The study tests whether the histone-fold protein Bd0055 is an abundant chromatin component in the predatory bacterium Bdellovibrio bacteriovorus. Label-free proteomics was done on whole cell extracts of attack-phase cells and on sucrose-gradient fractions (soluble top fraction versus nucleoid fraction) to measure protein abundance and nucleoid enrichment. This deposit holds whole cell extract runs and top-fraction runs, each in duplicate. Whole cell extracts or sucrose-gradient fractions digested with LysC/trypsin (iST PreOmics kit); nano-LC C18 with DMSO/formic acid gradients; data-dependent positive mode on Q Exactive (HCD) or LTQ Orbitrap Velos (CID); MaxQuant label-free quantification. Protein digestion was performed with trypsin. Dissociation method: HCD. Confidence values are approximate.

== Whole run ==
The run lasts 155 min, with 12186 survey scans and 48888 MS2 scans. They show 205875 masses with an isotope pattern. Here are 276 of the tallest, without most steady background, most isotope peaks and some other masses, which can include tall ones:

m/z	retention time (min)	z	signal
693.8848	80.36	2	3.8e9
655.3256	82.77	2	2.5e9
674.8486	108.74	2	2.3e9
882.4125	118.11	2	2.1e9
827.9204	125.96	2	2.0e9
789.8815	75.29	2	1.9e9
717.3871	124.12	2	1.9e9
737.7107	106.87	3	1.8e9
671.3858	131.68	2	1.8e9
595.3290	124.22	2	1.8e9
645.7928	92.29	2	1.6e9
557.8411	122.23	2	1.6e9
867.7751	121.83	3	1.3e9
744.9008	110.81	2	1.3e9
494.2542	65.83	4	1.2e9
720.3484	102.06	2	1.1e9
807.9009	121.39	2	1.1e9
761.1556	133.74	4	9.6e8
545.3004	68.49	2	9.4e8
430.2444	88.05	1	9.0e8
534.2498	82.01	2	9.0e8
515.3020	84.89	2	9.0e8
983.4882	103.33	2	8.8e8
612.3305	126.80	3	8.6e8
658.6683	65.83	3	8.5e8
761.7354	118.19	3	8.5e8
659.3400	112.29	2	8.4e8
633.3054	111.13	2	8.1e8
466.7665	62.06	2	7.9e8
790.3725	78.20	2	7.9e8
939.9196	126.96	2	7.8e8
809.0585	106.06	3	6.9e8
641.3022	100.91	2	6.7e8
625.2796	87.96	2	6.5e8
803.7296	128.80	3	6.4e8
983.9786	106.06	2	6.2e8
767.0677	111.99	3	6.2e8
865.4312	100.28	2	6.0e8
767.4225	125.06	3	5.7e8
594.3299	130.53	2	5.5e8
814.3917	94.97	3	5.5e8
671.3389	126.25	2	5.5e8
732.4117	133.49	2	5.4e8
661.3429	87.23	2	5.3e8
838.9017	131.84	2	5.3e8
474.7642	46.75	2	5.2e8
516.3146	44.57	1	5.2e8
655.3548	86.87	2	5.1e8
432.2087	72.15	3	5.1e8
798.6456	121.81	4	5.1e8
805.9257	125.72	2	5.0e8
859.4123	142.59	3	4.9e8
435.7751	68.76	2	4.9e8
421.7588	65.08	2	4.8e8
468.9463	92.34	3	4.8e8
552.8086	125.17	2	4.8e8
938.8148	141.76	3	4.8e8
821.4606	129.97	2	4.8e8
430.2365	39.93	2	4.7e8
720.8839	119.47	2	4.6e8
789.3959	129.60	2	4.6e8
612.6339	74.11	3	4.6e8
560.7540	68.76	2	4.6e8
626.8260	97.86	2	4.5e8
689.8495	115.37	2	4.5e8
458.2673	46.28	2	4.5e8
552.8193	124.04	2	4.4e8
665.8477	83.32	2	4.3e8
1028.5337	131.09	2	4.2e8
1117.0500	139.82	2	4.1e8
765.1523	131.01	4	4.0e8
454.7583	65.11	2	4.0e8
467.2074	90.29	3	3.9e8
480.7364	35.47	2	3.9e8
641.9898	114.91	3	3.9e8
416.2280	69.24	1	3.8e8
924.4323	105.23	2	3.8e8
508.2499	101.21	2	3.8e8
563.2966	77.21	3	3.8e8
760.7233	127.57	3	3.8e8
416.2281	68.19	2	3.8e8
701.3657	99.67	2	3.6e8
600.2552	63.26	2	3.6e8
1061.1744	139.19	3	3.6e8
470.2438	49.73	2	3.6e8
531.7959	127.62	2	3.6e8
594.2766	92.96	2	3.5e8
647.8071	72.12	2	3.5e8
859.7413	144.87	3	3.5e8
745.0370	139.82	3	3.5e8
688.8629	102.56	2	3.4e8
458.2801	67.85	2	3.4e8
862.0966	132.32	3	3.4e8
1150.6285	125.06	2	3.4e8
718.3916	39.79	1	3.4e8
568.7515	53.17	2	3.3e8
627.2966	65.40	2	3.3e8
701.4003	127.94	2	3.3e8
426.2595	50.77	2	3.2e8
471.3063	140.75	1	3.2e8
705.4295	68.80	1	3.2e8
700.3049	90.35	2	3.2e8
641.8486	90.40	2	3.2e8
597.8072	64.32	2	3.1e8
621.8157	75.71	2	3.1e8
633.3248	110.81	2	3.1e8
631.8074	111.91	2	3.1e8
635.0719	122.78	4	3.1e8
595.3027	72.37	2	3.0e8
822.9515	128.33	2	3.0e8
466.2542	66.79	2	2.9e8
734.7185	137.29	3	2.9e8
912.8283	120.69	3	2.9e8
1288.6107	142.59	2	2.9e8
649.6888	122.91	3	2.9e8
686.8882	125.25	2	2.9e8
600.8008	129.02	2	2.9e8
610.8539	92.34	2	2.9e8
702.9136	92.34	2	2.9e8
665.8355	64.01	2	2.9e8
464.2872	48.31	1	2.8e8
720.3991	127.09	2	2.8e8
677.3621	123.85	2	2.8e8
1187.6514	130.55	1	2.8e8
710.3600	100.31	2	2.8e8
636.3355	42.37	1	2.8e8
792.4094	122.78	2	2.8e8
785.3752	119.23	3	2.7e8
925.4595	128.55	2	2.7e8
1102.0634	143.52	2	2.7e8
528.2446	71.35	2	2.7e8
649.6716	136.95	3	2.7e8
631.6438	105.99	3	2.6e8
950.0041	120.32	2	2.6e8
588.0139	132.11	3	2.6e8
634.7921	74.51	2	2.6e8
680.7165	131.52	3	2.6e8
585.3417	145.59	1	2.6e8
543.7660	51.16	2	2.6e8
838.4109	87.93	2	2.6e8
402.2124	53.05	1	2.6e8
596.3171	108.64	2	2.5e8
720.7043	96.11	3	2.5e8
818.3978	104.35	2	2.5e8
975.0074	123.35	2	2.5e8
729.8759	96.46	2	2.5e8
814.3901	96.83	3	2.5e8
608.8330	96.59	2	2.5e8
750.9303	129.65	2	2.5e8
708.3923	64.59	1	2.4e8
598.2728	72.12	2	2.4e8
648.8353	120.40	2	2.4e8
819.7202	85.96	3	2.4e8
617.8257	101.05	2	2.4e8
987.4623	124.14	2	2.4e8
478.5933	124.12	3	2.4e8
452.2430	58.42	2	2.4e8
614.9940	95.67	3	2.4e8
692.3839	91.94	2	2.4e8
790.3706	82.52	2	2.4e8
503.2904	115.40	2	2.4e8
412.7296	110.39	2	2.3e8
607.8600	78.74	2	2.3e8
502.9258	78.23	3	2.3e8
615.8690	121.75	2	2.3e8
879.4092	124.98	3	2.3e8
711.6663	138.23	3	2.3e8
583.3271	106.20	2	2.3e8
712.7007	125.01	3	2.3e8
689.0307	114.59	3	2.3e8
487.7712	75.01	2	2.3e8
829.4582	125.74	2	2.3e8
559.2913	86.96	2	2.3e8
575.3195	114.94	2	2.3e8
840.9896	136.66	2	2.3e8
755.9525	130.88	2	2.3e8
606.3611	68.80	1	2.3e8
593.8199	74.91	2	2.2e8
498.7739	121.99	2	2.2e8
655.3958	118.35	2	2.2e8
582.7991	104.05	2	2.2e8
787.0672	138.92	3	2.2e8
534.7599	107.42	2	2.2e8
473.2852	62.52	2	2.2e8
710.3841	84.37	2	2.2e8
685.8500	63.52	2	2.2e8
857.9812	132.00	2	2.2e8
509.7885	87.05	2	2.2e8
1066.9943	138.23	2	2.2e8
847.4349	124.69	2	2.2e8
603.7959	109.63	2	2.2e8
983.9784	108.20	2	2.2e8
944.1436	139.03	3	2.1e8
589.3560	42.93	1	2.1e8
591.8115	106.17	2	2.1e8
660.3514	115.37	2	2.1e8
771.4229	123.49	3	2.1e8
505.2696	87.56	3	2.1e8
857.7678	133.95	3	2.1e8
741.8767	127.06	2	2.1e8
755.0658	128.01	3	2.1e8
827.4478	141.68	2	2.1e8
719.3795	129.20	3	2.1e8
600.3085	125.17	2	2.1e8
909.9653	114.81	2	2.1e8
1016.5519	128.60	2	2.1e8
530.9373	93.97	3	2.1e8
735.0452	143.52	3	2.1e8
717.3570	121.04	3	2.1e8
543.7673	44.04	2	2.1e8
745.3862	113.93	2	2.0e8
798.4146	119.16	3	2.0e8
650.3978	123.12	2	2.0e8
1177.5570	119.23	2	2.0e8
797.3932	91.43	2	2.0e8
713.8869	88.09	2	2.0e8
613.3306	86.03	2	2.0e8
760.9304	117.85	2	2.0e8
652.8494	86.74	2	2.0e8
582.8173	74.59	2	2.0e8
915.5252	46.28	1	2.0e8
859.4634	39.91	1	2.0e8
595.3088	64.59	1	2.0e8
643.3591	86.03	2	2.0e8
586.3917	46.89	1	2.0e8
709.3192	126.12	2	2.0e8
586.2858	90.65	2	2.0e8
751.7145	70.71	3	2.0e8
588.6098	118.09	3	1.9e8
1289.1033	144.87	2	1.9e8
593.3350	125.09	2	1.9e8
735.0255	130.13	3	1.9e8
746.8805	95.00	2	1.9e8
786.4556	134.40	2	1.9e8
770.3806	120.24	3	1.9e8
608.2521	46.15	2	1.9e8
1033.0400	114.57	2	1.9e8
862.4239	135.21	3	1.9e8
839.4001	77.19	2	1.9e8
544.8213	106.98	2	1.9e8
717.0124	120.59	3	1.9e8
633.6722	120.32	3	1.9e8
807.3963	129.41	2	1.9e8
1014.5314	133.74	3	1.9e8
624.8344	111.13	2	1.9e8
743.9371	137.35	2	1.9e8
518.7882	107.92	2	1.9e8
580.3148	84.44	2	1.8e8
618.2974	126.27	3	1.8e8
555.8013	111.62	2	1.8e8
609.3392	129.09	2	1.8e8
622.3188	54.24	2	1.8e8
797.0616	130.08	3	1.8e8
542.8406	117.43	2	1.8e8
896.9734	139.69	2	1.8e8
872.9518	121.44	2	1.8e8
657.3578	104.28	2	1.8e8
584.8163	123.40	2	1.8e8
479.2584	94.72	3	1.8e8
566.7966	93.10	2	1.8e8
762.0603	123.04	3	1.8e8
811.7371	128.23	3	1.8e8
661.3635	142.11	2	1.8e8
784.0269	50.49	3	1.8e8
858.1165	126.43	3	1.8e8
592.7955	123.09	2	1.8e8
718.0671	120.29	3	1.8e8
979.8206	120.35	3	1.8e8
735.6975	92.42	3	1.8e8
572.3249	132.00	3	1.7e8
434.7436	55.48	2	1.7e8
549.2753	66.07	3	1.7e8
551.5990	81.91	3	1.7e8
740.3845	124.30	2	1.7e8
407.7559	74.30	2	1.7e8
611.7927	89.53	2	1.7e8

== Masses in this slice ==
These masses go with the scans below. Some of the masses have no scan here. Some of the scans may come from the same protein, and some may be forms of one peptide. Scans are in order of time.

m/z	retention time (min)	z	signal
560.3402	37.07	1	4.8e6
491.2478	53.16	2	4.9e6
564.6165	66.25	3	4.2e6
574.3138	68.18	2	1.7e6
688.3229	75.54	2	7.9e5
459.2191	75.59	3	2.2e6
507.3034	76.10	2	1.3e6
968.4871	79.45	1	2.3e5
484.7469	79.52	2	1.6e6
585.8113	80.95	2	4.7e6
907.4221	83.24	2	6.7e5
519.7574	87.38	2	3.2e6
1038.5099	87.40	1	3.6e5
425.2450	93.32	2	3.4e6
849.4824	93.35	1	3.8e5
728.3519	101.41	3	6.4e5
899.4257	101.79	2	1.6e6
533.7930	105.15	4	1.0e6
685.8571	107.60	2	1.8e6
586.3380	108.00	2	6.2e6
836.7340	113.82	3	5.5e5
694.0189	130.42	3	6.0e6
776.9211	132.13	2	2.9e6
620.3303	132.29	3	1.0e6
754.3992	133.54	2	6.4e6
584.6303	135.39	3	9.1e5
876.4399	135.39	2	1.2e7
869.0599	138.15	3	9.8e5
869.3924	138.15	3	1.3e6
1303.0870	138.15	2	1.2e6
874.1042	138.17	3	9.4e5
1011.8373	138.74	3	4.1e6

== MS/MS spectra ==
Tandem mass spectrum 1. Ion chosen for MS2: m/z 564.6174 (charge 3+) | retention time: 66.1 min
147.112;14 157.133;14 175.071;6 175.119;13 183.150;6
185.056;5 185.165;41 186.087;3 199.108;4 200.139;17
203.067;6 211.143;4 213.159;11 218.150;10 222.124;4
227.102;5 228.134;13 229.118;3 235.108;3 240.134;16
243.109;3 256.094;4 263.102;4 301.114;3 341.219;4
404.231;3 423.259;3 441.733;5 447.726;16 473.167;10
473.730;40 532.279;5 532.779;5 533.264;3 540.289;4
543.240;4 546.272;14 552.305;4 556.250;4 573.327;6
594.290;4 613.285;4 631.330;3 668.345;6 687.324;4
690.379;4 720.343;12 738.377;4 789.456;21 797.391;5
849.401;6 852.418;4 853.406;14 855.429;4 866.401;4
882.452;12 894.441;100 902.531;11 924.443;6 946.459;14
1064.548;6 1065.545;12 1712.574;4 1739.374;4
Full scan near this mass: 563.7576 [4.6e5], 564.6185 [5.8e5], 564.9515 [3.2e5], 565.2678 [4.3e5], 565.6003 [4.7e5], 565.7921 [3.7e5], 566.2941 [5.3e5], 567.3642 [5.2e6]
Peak assignments:
y(1) 175.119
y(4) 540.289
y(5) 668.345
y(6) 797.391
y(7) 894.441
y(7)++ 447.726
y(9) 1064.548
y(9)++ 532.779
b(2) 213.159
a(2) 185.165
internal GQG 243.109
internal DGQ 301.114
Leading candidate: VIDDGQGIPEQHLDR
Match confidence: firm
Protein: histidine kinase (phoR, Q6MP47)

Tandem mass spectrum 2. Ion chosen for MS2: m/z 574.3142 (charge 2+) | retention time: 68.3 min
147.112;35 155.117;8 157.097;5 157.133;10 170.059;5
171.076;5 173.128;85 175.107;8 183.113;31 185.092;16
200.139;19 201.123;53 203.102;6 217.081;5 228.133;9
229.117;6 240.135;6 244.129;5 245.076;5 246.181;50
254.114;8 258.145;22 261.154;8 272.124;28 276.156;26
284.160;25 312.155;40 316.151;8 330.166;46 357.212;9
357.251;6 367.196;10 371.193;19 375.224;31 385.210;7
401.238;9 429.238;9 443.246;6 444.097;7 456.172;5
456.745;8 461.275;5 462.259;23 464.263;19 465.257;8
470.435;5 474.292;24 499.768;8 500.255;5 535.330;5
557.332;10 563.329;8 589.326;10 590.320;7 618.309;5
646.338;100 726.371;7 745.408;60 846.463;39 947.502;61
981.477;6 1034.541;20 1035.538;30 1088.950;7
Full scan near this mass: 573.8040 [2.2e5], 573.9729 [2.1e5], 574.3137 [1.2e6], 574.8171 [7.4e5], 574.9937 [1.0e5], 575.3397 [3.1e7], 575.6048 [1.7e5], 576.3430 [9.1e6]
Peak assignments:
y(1) 147.112
y(2) 276.156
y(3) 375.224
y(4) 474.292
y(5) 589.326
y(6) 646.338
y(7) 745.408
y(8) 846.463
y(9) 947.502
y(10) 1034.541
b(2) 201.123
y(2)-H2O 258.145
y(3)-H2O 357.212
y(9)-H2O++ 465.257
b(2)-H2O 183.113
b(3)-H2O 284.160
b(4)-H2O 385.210
a(2) 173.128
internal VG 157.097
internal TT-CO 175.107
internal TT-H2O 185.092
internal TT 203.102
internal VE 229.117
internal VGD 272.124
internal VGDV 371.193
Leading candidate: LSTTVGDVVEK
Match confidence: firm
Protein: Putative mechano-sensitive ion channel (Bd0157, Q6MRD1)

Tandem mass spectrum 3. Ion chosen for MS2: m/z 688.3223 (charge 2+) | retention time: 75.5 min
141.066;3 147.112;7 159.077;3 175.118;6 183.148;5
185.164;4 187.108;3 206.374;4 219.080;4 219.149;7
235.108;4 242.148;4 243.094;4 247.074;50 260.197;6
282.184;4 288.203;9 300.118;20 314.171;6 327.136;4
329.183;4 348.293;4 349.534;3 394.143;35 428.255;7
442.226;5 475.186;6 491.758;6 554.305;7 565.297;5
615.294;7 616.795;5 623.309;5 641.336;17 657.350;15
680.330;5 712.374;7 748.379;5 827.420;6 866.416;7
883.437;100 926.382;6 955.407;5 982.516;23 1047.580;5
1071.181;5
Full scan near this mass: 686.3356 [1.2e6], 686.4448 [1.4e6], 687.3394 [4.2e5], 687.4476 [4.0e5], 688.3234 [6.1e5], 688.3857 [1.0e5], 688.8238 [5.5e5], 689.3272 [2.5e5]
Peak assignments:
y(1) 175.118
y(2) 288.203
y(4) 554.305
y(5) 641.336
y(6) 712.374
y(8) 883.437
y(8)++ 442.226
y(9) 982.516
y(9)++ 491.758
y(10)++ 565.297
b(2) 247.074
b(3) 394.143
y(8)-NH3 866.416
a(2) 219.080
internal AS-H2O 141.066
internal AS 159.077
Leading candidate: MDFVGNASHELR
Match confidence: firm
Protein: histidine kinase (phoR, Q6MP47)

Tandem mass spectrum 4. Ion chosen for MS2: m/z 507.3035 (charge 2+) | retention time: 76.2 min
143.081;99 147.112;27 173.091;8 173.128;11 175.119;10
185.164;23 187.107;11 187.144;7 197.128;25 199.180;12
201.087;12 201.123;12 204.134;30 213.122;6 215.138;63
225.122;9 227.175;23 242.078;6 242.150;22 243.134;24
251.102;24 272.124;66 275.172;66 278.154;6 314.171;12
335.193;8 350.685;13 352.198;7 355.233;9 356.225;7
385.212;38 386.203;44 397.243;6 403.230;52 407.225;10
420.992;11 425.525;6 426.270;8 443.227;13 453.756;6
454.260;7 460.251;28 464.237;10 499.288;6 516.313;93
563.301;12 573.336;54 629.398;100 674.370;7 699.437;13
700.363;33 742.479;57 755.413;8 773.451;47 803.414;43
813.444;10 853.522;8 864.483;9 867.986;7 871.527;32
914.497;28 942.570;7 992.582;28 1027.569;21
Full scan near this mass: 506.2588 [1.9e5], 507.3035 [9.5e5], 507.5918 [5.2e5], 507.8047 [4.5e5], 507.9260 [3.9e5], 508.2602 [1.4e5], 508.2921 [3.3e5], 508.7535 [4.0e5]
Peak assignments:
y(1) 147.112
y(2) 204.134
y(3) 275.172
y(4) 403.230
y(5) 516.313
y(6) 629.398
y(7) 742.479
y(8) 871.527
y(9) 942.570
b(2) 143.081
b(3) 272.124
b(4) 385.212
y(2)-NH3 187.107
y(4)-NH3 386.203
y(5)-NH3 499.288
y(8)-H2O 853.522
internal AE-CO 173.091
internal LL-CO 199.180
internal AE 201.087
internal EL-CO 215.138
internal EL-H2O 225.122
internal LL 227.175
internal IQ 242.150
internal EL 243.134
internal AEL 314.171
internal LIQ 355.233
internal LIQA 426.270
Leading candidate: AAELLIQAGK
Match confidence: firm
Protein: Tetratricopeptide repeat protein (Bd1291, Q6MNG5)
Looks chimeric with: AGSDYLTIHVESTK, 3+, precursor 507.59. Ions: y(3) 335.193, y(4) 464.237, y(5) 563.301, y(6) 700.363, y(7) 813.444, y(8) 914.497

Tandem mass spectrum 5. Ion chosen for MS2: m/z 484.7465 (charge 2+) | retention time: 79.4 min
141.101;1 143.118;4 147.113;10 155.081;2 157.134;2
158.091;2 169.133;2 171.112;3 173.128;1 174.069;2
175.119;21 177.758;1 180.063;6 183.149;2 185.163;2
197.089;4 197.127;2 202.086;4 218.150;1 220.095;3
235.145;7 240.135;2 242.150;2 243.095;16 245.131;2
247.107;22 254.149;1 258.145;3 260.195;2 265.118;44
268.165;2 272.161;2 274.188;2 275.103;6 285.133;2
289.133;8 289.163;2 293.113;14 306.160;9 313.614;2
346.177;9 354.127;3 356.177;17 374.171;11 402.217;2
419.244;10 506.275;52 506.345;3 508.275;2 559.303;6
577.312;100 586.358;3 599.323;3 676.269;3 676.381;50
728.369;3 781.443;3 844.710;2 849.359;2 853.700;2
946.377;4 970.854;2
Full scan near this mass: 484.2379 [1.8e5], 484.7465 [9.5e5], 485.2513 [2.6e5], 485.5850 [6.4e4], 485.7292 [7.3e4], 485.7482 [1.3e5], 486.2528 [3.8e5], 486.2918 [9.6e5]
Peak assignments:
y(1) 175.119
y(2) 306.160
y(3) 419.244
y(4) 506.275
y(5) 577.312
y(5)++ 289.163
y(6) 676.381
b(2) 293.113
y(1)-NH3 158.091
y(2)-NH3 289.133
y(3)-NH3 402.217
y(4)-NH3++ 245.131
y(5)-H2O 559.303
b(2)-H2O 275.103
b(3)-H2O 374.171
a(2) 265.118
internal VA-CO 143.118
internal VA 171.112
internal VAS-H2O 240.135
internal ASL-H2O 254.149
internal VAS 258.145
internal ASL 272.161
Leading candidate: EYVASLMR
Match confidence: firm
Protein: Uncharacterized protein (Bd1161, Q6MNS6)

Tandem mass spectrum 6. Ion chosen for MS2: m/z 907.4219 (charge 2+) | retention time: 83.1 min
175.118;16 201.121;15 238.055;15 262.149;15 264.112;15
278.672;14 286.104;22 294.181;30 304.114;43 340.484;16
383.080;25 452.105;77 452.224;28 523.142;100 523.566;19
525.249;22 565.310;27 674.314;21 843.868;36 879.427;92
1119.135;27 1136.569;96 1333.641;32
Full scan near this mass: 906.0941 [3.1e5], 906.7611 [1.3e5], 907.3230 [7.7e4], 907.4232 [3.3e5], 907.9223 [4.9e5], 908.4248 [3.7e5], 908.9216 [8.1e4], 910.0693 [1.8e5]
Peak assignments:
y(1) 175.118
y(3) 452.224
y(4) 565.310
y(7) 879.427
y(10) 1136.569
b(3) 304.114
y(12)-CH4SO 1333.641
b(3)-H2O 286.104
internal TV 201.121
Leading candidate: STDINM[Oxidation]GTVNAEINYR
Match confidence: good
Protein: Lipoprotein (Bd2531, Q6MK79)

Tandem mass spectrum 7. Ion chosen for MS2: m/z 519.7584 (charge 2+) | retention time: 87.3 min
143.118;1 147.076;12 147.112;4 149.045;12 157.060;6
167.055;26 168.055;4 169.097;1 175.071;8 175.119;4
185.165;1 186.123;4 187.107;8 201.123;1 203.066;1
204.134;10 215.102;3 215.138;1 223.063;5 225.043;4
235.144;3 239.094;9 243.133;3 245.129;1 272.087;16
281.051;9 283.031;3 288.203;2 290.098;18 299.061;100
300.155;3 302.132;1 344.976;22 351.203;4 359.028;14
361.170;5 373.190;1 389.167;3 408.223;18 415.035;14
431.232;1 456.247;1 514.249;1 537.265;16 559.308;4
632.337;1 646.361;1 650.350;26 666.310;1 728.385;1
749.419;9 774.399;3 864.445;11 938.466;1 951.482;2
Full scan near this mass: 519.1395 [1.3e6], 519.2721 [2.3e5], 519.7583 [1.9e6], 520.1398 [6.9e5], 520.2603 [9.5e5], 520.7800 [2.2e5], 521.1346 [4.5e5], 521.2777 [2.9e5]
Peak assignments:
y(1) 147.112
y(2) 204.134
y(3) 351.203
y(4) 408.223
y(5) 537.265
y(6) 650.350
y(7) 749.419
y(8) 864.445
y(9) 951.482
b(2) 175.071
b(3) 290.098
b(4) 389.167
y(2)-H2O 186.123
y(2)-NH3 187.107
y(6)-H2O 632.337
b(2)-H2O 157.060
b(3)-H2O 272.087
a(2) 147.076
a(4) 361.170
internal LEG 300.155
internal SDV 302.132
Leading candidate: SSDVLEGFGK
Match confidence: firm
Protein: histidine kinase (phoR, Q6MP47)

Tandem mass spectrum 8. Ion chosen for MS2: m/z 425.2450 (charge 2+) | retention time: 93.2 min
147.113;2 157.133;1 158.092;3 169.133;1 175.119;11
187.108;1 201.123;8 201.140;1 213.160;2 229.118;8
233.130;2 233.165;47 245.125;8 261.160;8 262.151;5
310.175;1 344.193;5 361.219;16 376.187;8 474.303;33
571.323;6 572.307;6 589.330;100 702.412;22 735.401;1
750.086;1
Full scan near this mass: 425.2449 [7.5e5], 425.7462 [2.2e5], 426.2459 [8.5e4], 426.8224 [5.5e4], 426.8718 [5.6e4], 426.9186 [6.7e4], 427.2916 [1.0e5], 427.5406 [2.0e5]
Peak assignments:
y(1) 175.119
y(2) 262.151
y(3) 361.219
y(4) 474.303
y(5) 589.330
y(6) 702.412
b(2) 261.160
b(3) 376.187
y(1)-NH3 158.092
y(2)-NH3 245.125
y(3)-NH3 344.193
y(5)-H2O 571.323
y(5)-NH3 572.307
a(2) 233.165
internal VS 187.108
internal LD-CO 201.123
internal IV 213.160
internal LD 229.118
Leading candidate: FLDIVSR
Match confidence: firm
Protein: histidine kinase (phoR, Q6MP47)

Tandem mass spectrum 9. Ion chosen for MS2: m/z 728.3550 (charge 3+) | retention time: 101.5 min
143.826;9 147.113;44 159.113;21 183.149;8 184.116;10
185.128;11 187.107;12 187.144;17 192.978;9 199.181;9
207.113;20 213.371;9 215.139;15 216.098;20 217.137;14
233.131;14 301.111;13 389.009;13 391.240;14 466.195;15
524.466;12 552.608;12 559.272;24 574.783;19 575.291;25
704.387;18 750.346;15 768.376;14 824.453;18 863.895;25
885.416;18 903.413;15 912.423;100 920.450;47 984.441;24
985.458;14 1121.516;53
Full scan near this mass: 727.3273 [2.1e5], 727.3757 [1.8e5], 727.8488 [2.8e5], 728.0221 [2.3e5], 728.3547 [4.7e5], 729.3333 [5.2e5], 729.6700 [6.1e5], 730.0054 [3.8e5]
Peak assignments: no ion series assigned
Leading candidate: unassigned

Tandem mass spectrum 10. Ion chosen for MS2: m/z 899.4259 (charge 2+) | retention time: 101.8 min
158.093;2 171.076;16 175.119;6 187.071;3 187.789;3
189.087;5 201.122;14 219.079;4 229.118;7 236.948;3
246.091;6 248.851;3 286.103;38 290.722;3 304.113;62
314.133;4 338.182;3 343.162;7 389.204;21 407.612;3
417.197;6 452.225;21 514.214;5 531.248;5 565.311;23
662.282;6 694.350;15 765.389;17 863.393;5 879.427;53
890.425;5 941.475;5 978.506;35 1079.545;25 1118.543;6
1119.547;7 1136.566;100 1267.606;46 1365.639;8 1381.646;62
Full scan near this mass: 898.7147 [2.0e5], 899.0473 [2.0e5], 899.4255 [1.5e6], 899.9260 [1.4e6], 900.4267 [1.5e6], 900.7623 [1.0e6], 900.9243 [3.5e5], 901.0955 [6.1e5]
Against scan 6, this peptide measures about 15.99 Da lighter. The peaks in common include that scan's b(3), y(1), y(3), y(4), y(7) and y(10).
Peak assignments:
y(1) 175.119
y(2) 338.182
y(3) 452.225
y(4) 565.311
y(5) 694.350
y(6) 765.389
y(7) 879.427
y(8) 978.506
y(9) 1079.545
y(10) 1136.566
y(11) 1267.606
y(12) 1381.646
b(2) 189.087
b(3) 304.113
b(4) 417.197
b(6) 662.282
y(1)-NH3 158.093
y(10)-H2O 1118.543
y(10)-NH3 1119.547
b(2)-H2O 171.076
b(3)-H2O 286.103
b(5)-NH3 514.214
a(4) 389.204
parent-H2O++ 890.425
internal TV 201.122
internal DI 229.118
internal NM 246.091
internal DIN 343.162
Leading candidate: STDINMGTVNAEINYR
Match confidence: firm
Protein: Lipoprotein (Bd2531, Q6MK79)

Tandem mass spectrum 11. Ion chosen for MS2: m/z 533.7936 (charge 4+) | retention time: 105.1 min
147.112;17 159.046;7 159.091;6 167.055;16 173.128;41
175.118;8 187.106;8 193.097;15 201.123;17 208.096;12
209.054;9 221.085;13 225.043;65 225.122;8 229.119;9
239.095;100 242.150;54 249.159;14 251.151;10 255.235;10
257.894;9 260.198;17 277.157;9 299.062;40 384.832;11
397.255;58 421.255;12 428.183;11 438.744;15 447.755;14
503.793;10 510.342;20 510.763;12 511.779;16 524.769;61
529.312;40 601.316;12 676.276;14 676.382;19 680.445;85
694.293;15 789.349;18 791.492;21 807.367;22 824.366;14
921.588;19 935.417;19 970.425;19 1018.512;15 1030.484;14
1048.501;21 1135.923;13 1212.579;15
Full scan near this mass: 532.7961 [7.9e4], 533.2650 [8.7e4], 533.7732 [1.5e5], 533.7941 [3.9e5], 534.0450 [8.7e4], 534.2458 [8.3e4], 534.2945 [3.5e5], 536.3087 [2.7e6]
Peak assignments:
y(1) 147.112
y(2) 260.198
y(3) 397.255
y(4) 510.342
y(6) 680.445
y(8) 921.588
b(2) 242.150
b(8) 935.417
b(9) 1048.501
b(2)-NH3 225.122
b(9)-H2O 1030.484
internal GLIH 421.255
Leading candidate: LQPHNEESLYLQGLIHLK
Match confidence: firm
Protein: Uncharacterized protein (Bd3599, Q6MHF0)

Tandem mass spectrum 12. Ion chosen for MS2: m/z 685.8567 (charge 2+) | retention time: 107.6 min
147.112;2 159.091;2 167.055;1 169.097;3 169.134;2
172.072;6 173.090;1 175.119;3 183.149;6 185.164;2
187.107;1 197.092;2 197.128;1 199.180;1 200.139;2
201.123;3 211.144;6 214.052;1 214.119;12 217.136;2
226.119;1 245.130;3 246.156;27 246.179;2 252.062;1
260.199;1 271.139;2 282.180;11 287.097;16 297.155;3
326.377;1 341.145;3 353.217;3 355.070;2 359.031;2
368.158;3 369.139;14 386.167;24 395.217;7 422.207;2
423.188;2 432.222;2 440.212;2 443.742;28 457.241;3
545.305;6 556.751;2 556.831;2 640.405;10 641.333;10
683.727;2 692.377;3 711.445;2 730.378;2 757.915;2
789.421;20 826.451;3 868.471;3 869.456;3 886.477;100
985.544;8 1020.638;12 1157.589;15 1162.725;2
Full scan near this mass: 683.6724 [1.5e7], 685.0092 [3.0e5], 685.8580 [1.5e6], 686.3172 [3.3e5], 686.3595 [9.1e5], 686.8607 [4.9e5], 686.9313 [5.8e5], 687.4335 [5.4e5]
Peak assignments:
y(1) 175.119
y(2) 246.156
y(4) 432.222
y(5) 545.305
y(6) 692.377
y(7) 789.421
y(7)++ 395.217
y(8) 886.477
y(8)++ 443.742
y(9) 985.544
y(11) 1157.589
b(2) 214.119
b(3) 271.139
b(4) 386.167
y(8)-H2O 868.471
y(8)-NH3 869.456
b(2)-NH3 197.092
b(4)-H2O 368.158
b(4)-NH3 369.139
internal VP-CO 169.134
internal NG 172.072
internal VP 197.128
internal PF-CO 217.136
internal PF 245.130
internal NGD 287.097
internal PPFLAD 641.333
Leading candidate: VNGDVPPFLADAR
Match confidence: firm
Protein: histidine kinase (phoR, Q6MP47)

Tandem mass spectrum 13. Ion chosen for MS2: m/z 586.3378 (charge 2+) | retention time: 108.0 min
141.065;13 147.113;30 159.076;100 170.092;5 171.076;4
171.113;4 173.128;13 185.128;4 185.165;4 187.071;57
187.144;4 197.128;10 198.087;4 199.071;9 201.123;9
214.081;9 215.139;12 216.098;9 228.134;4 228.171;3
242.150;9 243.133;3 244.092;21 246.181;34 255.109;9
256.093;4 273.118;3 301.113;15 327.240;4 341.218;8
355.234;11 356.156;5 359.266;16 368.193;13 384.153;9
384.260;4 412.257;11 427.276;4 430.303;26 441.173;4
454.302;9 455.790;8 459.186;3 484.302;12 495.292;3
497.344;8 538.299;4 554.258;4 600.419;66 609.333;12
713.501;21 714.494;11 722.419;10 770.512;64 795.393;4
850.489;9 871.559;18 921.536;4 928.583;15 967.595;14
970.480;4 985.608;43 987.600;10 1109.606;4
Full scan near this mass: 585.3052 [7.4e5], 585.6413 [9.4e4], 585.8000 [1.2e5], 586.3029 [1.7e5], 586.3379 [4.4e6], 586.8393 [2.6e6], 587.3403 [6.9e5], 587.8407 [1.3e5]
Peak assignments:
y(1) 147.113
y(2) 246.181
y(3) 359.266
y(4) 430.303
y(8) 770.512
y(9) 871.559
y(10) 928.583
y(11) 985.608
b(2) 187.071
b(3) 244.092
b(4) 301.113
b(6) 459.186
y(2)-H2O 228.171
y(9)-H2O++ 427.276
y(10)-H2O++ 455.790
y(11)-H2O 967.595
y(11)-H2O++ 484.302
b(5)-H2O 384.153
b(6)-H2O 441.173
b(7)-H2O 554.258
b(10)-H2O 795.393
a(2) 159.076
a(3) 216.098
a(4) 273.118
internal GL 171.113
internal LA 185.128
internal GLG 228.134
internal GLA 242.150
internal GLGL 341.218
internal LGLA 355.234
Leading candidate: DAGGTGLGLAIVK
Match confidence: firm
Protein: histidine kinase (phoR, Q6MP47)

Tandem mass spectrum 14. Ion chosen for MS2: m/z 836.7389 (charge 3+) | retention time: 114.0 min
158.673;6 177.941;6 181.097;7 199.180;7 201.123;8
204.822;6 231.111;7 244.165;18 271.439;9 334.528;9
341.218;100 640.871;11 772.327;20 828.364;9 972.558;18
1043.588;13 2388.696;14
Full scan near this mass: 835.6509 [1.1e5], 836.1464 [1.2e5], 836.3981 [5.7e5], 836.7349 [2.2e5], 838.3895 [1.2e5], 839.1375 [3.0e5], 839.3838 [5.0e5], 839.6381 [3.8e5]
Peak assignments: no ion series assigned
Leading candidate: none found

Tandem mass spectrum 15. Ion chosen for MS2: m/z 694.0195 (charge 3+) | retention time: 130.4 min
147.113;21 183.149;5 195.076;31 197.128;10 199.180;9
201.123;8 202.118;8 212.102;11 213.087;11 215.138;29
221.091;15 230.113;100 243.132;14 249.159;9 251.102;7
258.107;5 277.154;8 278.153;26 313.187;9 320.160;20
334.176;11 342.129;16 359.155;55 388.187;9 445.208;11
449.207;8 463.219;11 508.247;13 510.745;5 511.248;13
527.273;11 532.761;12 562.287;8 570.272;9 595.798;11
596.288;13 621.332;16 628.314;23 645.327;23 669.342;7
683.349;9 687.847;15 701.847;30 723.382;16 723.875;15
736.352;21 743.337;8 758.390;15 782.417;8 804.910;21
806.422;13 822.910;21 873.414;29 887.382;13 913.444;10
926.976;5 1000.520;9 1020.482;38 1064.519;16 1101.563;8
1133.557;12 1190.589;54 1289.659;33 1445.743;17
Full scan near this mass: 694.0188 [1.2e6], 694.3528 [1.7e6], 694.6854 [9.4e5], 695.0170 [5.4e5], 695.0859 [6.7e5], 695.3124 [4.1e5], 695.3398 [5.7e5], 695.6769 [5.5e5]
Peak assignments:
y(1) 147.113
y(2) 278.153
y(4) 508.247
y(5) 621.332
y(6) 736.352
y(7) 873.414
y(8) 1020.482
y(8)++ 510.745
y(9) 1133.557
y(10) 1190.589
y(10)++ 595.798
y(11) 1289.659
y(11)++ 645.327
y(13) 1445.743
y(13)++ 723.382
y(14)++ 804.910
b(2) 230.113
b(3) 359.155
b(2)-H2O 212.102
b(2)-NH3 213.087
b(3)-NH3 342.129
a(2) 202.118
internal IT-H2O 197.128
internal IT 215.138
internal YG 221.091
internal EI 243.132
internal IY-CO 249.159
internal QE 258.107
internal IY 277.154
internal GVVG 313.187
internal YGV 320.160
internal IYG 334.176
internal EIYG 463.219
Leading candidate: TQEIYGVVGIFHDITEMK
Match confidence: firm
Protein: histidine kinase (phoR, Q6MP47)

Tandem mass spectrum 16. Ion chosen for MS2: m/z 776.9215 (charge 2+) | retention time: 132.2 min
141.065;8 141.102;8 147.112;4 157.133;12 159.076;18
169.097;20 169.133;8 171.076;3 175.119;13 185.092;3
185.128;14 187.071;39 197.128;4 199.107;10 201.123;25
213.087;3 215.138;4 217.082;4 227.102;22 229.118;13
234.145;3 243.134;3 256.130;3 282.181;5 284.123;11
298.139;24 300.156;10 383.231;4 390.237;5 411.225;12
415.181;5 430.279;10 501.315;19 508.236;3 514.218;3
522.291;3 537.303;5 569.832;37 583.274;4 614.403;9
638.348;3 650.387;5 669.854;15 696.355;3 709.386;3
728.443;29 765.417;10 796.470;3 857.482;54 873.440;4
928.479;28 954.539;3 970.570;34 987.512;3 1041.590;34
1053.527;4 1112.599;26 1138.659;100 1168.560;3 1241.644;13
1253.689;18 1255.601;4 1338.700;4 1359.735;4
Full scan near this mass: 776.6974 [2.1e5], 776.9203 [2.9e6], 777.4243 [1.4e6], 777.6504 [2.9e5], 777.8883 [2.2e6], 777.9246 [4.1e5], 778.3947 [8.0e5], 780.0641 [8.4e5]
Peak assignments:
y(1) 175.119
y(4) 430.279
y(5) 501.315
y(6) 614.403
y(7) 728.443
y(8) 857.482
y(9) 970.570
y(11) 1138.659
y(11)++ 569.832
y(12) 1253.689
b(2) 187.071
b(3) 300.156
b(4) 415.181
b(6) 583.274
b(7) 696.355
a(2) 159.076
internal PA-CO 141.102
internal AL-CO 157.133
internal PA 169.097
internal DP-CO 185.092
internal AL 185.128
internal LD-CO 201.123
internal DP 213.087
internal EL-CO 215.138
internal LD 229.118
internal EL 243.134
internal PAL 282.181
internal DPA 284.123
internal PALE 411.225
internal PALENL 638.348
Leading candidate: GELDPALENLAAALR
Match confidence: firm
Protein: Uncharacterized protein (Bd3599, Q6MHF0)

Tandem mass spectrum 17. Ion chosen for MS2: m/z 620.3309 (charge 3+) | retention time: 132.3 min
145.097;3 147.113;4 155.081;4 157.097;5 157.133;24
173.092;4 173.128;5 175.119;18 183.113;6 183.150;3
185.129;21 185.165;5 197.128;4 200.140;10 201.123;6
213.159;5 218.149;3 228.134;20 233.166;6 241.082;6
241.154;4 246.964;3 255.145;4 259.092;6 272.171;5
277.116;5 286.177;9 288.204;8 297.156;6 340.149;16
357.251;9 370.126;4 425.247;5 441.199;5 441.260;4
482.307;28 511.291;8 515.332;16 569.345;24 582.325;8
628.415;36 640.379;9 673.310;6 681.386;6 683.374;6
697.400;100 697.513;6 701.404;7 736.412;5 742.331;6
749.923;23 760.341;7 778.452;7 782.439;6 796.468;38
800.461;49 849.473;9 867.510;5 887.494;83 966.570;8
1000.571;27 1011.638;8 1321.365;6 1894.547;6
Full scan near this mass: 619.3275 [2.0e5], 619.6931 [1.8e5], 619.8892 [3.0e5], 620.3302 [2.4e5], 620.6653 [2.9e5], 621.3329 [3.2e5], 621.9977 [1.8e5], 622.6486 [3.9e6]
Peak assignments:
y(1) 175.119
y(2) 288.204
y(4) 515.332
y(5) 628.415
y(7) 800.461
y(8) 887.494
y(9) 1000.571
b(2) 173.092
b(6) 673.310
b(7) 760.341
b(2)-H2O 155.081
b(7)-H2O 742.331
a(2) 145.097
Leading candidate: ATEEELSVLSGDLNLLR
Match confidence: firm
Protein: Uncharacterized protein (Bd3599, Q6MHF0)

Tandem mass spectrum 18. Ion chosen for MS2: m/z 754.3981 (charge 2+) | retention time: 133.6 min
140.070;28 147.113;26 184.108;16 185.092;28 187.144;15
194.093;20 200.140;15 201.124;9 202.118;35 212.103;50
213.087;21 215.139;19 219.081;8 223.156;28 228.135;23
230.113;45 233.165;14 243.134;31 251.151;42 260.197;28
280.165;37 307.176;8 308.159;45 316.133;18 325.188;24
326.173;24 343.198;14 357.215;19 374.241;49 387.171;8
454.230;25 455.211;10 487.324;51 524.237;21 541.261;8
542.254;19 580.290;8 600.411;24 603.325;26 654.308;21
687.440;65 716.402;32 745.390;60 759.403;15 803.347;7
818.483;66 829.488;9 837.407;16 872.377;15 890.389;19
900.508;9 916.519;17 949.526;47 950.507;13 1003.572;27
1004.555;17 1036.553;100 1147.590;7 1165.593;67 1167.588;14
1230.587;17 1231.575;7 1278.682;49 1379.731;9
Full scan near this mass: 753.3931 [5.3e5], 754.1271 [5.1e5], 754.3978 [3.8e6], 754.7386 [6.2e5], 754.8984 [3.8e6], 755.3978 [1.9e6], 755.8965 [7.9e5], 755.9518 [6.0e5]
Peak assignments:
y(1) 147.113
y(2) 260.197
y(3) 374.241
y(4) 487.324
y(5) 600.411
y(6) 687.440
y(7) 818.483
y(8) 949.526
y(9) 1036.553
y(10) 1165.593
y(11) 1278.682
y(12) 1379.731
b(2) 230.113
b(3) 343.198
y(3)-NH3 357.215
y(10)-H2O 1147.590
b(2)-H2O 212.103
b(2)-NH3 213.087
b(3)-H2O 325.188
b(3)-NH3 326.173
b(4)-H2O 454.230
b(4)-NH3 455.211
b(5)-H2O 541.261
b(7)-H2O 803.347
b(11)-H2O 1230.587
b(11)-NH3 1231.575
a(2) 202.118
parent-H2O++ 745.390
internal TL-CO 187.144
internal LN-CO 200.140
internal SL 201.124
internal TL 215.139
internal SM 219.081
internal LN 228.135
internal LE 243.134
Leading candidate: QTLESMMSLLNLK
Match confidence: firm
Protein: Lipoprotein (Bd2531, Q6MK79)

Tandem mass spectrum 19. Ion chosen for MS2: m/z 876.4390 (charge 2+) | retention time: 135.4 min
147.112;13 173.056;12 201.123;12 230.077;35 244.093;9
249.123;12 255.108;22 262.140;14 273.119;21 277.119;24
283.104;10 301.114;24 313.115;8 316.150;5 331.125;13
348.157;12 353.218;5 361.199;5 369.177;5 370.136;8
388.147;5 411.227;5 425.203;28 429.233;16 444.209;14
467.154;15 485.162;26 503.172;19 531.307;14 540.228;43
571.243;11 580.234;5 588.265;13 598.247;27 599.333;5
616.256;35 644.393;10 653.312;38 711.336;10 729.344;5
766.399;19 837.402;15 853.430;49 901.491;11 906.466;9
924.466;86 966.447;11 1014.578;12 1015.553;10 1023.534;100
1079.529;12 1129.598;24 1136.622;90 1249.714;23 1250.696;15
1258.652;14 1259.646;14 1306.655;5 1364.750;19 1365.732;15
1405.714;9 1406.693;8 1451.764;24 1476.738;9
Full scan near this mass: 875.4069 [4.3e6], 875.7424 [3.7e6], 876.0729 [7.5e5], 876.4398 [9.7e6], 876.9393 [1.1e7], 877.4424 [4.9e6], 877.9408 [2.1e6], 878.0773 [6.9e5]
Peak assignments:
y(1) 147.112
y(2) 262.140
y(3) 425.203
y(4) 540.228
y(5) 653.312
y(6) 766.399
y(7) 853.430
y(8) 924.466
y(9) 1023.534
y(10) 1136.622
y(11) 1249.714
y(13) 1451.764
b(2) 173.056
b(3) 230.077
b(4) 301.114
b(5) 388.147
b(6) 503.172
b(7) 616.256
b(8) 729.344
y(8)-H2O 906.466
b(4)-H2O 283.104
b(5)-H2O 370.136
b(6)-H2O 485.162
b(7)-H2O 598.247
b(8)-H2O 711.336
a(4) 273.119
a(7) 588.265
internal SL 201.123
internal DGA 244.093
internal SDI 316.150
internal DGAS 331.125
internal SDII 429.233
Leading candidate: GDGASDIIVASLLDYDK
Match confidence: firm
Protein: Uncharacterized protein (Bd1161, Q6MNS6)

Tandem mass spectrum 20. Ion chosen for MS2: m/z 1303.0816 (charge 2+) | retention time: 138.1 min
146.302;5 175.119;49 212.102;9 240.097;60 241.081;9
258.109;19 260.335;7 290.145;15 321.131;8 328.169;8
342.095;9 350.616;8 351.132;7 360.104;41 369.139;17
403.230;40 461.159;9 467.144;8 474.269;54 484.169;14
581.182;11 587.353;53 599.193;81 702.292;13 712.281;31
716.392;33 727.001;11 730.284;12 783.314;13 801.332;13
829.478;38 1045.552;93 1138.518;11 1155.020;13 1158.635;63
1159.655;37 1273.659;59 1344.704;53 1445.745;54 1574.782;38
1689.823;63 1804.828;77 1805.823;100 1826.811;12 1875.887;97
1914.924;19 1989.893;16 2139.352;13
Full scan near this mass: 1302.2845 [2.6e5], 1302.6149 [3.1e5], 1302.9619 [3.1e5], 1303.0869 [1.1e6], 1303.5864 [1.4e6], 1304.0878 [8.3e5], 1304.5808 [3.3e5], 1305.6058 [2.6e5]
Peak assignments:
y(1) 175.119
y(2) 290.145
y(3) 403.230
y(4) 474.269
y(5) 587.353
y(6) 716.392
y(7) 829.478
y(9) 1045.552
y(10) 1158.635
y(11) 1273.659
y(12) 1344.704
y(13) 1445.745
y(14) 1574.782
y(15) 1689.823
y(16) 1804.828
y(17) 1875.887
b(2) 258.109
b(6) 730.284
b(7) 801.332
b(2)-H2O 240.097
b(2)-NH3 241.081
b(3)-H2O 369.139
b(4)-H2O 484.169
b(5)-H2O 599.193
b(6)-H2O 712.281
b(7)-H2O 783.314
a(6) 702.292
internal EDD-H2O 342.095
internal EDD 360.104
y(16) 13C 1805.823
Leading candidate: EQEDDLADDETADISELELALDR
Match confidence: firm
Protein: histidine kinase (phoR, Q6MP47)

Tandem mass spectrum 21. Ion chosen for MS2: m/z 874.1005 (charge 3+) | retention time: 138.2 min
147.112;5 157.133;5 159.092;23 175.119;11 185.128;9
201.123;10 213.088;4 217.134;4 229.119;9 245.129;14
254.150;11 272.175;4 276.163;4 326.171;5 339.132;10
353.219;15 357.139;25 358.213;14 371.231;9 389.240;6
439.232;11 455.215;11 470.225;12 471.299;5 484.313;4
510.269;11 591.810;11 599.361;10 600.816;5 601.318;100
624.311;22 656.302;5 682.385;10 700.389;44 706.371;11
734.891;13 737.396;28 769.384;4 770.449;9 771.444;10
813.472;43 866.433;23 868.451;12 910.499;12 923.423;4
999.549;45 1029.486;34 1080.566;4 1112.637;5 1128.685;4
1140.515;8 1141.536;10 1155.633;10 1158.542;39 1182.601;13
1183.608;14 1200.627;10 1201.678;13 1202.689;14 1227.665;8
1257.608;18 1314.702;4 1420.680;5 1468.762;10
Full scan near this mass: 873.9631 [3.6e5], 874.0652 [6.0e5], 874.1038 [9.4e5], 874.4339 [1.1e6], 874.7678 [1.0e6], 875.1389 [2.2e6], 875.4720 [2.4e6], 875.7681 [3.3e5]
Peak assignments:
y(1) 175.119
y(2) 276.163
y(3) 439.232
y(4) 510.269
y(5) 624.311
y(6) 737.396
y(7) 866.433
y(9) 1158.542
y(10) 1257.608
y(11) 1420.680
b(2) 245.129
b(3) 358.213
b(4) 471.299
b(5) 599.361
b(7) 771.444
b(9) 999.549
b(11) 1200.627
b(6)-H2O 682.385
b(11)-H2O 1182.601
b(11)-NH3 1183.608
a(2) 217.134
internal AL-CO 157.133
internal AL 185.128
internal LD-CO 201.123
internal LD 229.119
Leading candidate: PFILQTALDNSYVEYELNAYTR
Match confidence: firm
Protein: Putative mechano-sensitive ion channel (Bd0157, Q6MRD1)

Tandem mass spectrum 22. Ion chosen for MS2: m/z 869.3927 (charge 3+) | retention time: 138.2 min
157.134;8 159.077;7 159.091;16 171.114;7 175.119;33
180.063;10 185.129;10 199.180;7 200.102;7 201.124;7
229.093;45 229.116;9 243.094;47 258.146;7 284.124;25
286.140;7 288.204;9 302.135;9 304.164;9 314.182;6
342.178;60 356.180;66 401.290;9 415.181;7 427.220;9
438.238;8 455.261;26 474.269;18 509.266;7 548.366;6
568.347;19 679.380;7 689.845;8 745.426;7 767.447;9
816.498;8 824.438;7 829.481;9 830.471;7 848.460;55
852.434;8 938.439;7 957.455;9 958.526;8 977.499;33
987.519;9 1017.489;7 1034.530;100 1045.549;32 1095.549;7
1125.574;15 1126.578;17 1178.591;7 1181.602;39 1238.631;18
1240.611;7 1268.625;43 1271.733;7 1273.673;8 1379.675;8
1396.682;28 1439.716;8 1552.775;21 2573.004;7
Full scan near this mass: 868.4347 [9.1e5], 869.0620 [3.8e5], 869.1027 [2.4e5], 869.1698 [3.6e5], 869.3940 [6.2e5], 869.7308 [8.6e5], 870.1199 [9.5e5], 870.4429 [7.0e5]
Peak assignments:
y(1) 175.119
y(4) 474.269
y(7) 829.481
y(8) 958.526
y(9) 1045.549
y(11) 1273.673
y(17)++ 938.439
Leading candidate: EQEDDLADDETADISELELALDR at M+1
Match confidence: good
Protein: histidine kinase (phoR, Q6MP47)

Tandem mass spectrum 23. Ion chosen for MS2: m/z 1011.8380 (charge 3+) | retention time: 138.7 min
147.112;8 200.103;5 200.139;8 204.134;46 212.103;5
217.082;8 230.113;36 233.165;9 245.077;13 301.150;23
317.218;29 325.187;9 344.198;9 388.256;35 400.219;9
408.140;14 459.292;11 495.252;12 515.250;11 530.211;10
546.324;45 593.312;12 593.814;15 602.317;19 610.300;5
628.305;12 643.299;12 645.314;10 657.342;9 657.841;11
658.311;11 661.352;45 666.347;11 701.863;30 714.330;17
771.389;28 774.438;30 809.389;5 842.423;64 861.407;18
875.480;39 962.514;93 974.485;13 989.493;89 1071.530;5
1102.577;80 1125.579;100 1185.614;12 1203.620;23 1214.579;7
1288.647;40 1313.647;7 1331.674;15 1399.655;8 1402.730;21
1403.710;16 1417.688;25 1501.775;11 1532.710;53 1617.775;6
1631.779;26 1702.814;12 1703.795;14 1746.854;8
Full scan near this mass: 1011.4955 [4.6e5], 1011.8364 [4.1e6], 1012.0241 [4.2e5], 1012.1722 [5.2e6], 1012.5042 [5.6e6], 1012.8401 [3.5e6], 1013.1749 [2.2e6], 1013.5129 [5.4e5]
Peak assignments:
y(1) 147.112
y(2) 204.134
y(3) 317.218
y(4) 388.256
y(5) 459.292
y(6) 546.324
y(7) 661.352
y(8) 774.438
y(9) 875.480
y(10) 962.514
y(11) 1125.579
y(12) 1288.647
y(13) 1417.688
y(14) 1532.710
y(15) 1631.779
y(16) 1702.814
b(4) 400.219
b(7) 771.389
b(8) 842.423
b(9) 989.493
b(9)++ 495.252
b(10) 1102.577
b(11) 1203.620
b(11)++ 602.317
b(12) 1331.674
b(12)++ 666.347
b(13) 1402.730
b(13)++ 701.863
b(11)-H2O 1185.614
b(11)-H2O++ 593.312
b(12)-H2O++ 657.342
internal QA 200.103
internal TQ-H2O 212.103
internal SE 217.082
internal TQ 230.113
internal DE 245.077
internal TQA 301.150
internal DEY 408.140
internal PSSEE 530.211
b(11)-H2O++ 13C 593.814
b(12)-H2O++ 13C 657.841
Leading candidate: KPSSEELAFITQAVDEYYSTLDSAALGK
Match confidence: firm
Protein: Lipoprotein (Bd2531, Q6MK79)

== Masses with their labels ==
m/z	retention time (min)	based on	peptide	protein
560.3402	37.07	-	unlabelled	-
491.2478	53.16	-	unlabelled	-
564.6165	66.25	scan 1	VIDDGQGIPEQHLDR	phoR
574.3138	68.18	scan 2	LSTTVGDVVEK	Putative mechano-sensitive ion channel (Q6MRD1)
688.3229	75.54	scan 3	MDFVGNASHELR	phoR
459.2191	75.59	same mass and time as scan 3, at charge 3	MDFVGNASHELR	phoR
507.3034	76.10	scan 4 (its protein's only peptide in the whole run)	AAELLIQAGK	Tetratricopeptide repeat protein (Q6MNG5) (rests on one peptide)
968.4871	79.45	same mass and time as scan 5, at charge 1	EYVASLMR	Uncharacterized protein (Q6MNS6)
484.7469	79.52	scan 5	EYVASLMR	Uncharacterized protein (Q6MNS6)
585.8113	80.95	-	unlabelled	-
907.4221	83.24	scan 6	STDINM[Oxidation]GTVNAEINYR	Lipoprotein (Q6MK79)
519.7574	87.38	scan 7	SSDVLEGFGK	phoR
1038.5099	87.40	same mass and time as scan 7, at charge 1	SSDVLEGFGK	phoR
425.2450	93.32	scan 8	FLDIVSR	phoR
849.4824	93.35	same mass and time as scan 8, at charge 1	FLDIVSR	phoR
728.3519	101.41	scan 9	unlabelled	-
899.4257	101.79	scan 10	STDINMGTVNAEINYR	Lipoprotein (Q6MK79)
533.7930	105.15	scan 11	LQPHNEESLYLQGLIHLK	Uncharacterized protein (Q6MHF0)
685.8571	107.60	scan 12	VNGDVPPFLADAR	phoR
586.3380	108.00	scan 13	DAGGTGLGLAIVK	phoR
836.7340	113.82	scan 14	unlabelled	-
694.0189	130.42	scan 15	TQEIYGVVGIFHDITEMK	phoR
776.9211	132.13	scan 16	GELDPALENLAAALR	Uncharacterized protein (Q6MHF0)
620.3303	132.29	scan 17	ATEEELSVLSGDLNLLR	Uncharacterized protein (Q6MHF0)
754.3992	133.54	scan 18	QTLESMMSLLNLK	Lipoprotein (Q6MK79)
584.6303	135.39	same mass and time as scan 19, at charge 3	GDGASDIIVASLLDYDK	Uncharacterized protein (Q6MNS6)
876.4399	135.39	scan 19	GDGASDIIVASLLDYDK	Uncharacterized protein (Q6MNS6)
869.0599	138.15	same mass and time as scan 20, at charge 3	EQEDDLADDETADISELELALDR	phoR
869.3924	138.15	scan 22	EQEDDLADDETADISELELALDR at M+1	phoR
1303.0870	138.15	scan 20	EQEDDLADDETADISELELALDR	phoR
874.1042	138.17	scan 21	PFILQTALDNSYVEYELNAYTR	Putative mechano-sensitive ion channel (Q6MRD1)
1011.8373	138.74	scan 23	KPSSEELAFITQAVDEYYSTLDSAALGK	Lipoprotein (Q6MK79)

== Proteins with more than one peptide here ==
- Scans 1, 3, 7, 8, 12, 13, 15, 20 and 22: 8 peptides of histidine kinase (phoR, Q6MP47). These scans cover residues 93-115, 184-193, 230-247, 254-265, 293-299, 355-367, 406-420 and 435-447 of its 477 residues.
- Scans 2 and 21: 2 peptides of Putative mechano-sensitive ion channel (Bd0157, Q6MRD1). These scans cover residues 240-250 and 326-347 of its 396 residues.
- Scans 5 and 19: 2 peptides of Uncharacterized protein (Bd1161, Q6MNS6). These scans cover residues 72-79 and 188-204 of its 233 residues.
- Scans 6, 10, 18 and 23: 3 peptides of Lipoprotein (Bd2531, Q6MK79). These scans cover residues 70-98 and 174-201 of its 225 residues.
- Scans 11, 16 and 17: 3 peptides of Uncharacterized protein (Bd3599, Q6MHF0). These scans cover residues 148-180 and 427-443 of its 513 residues.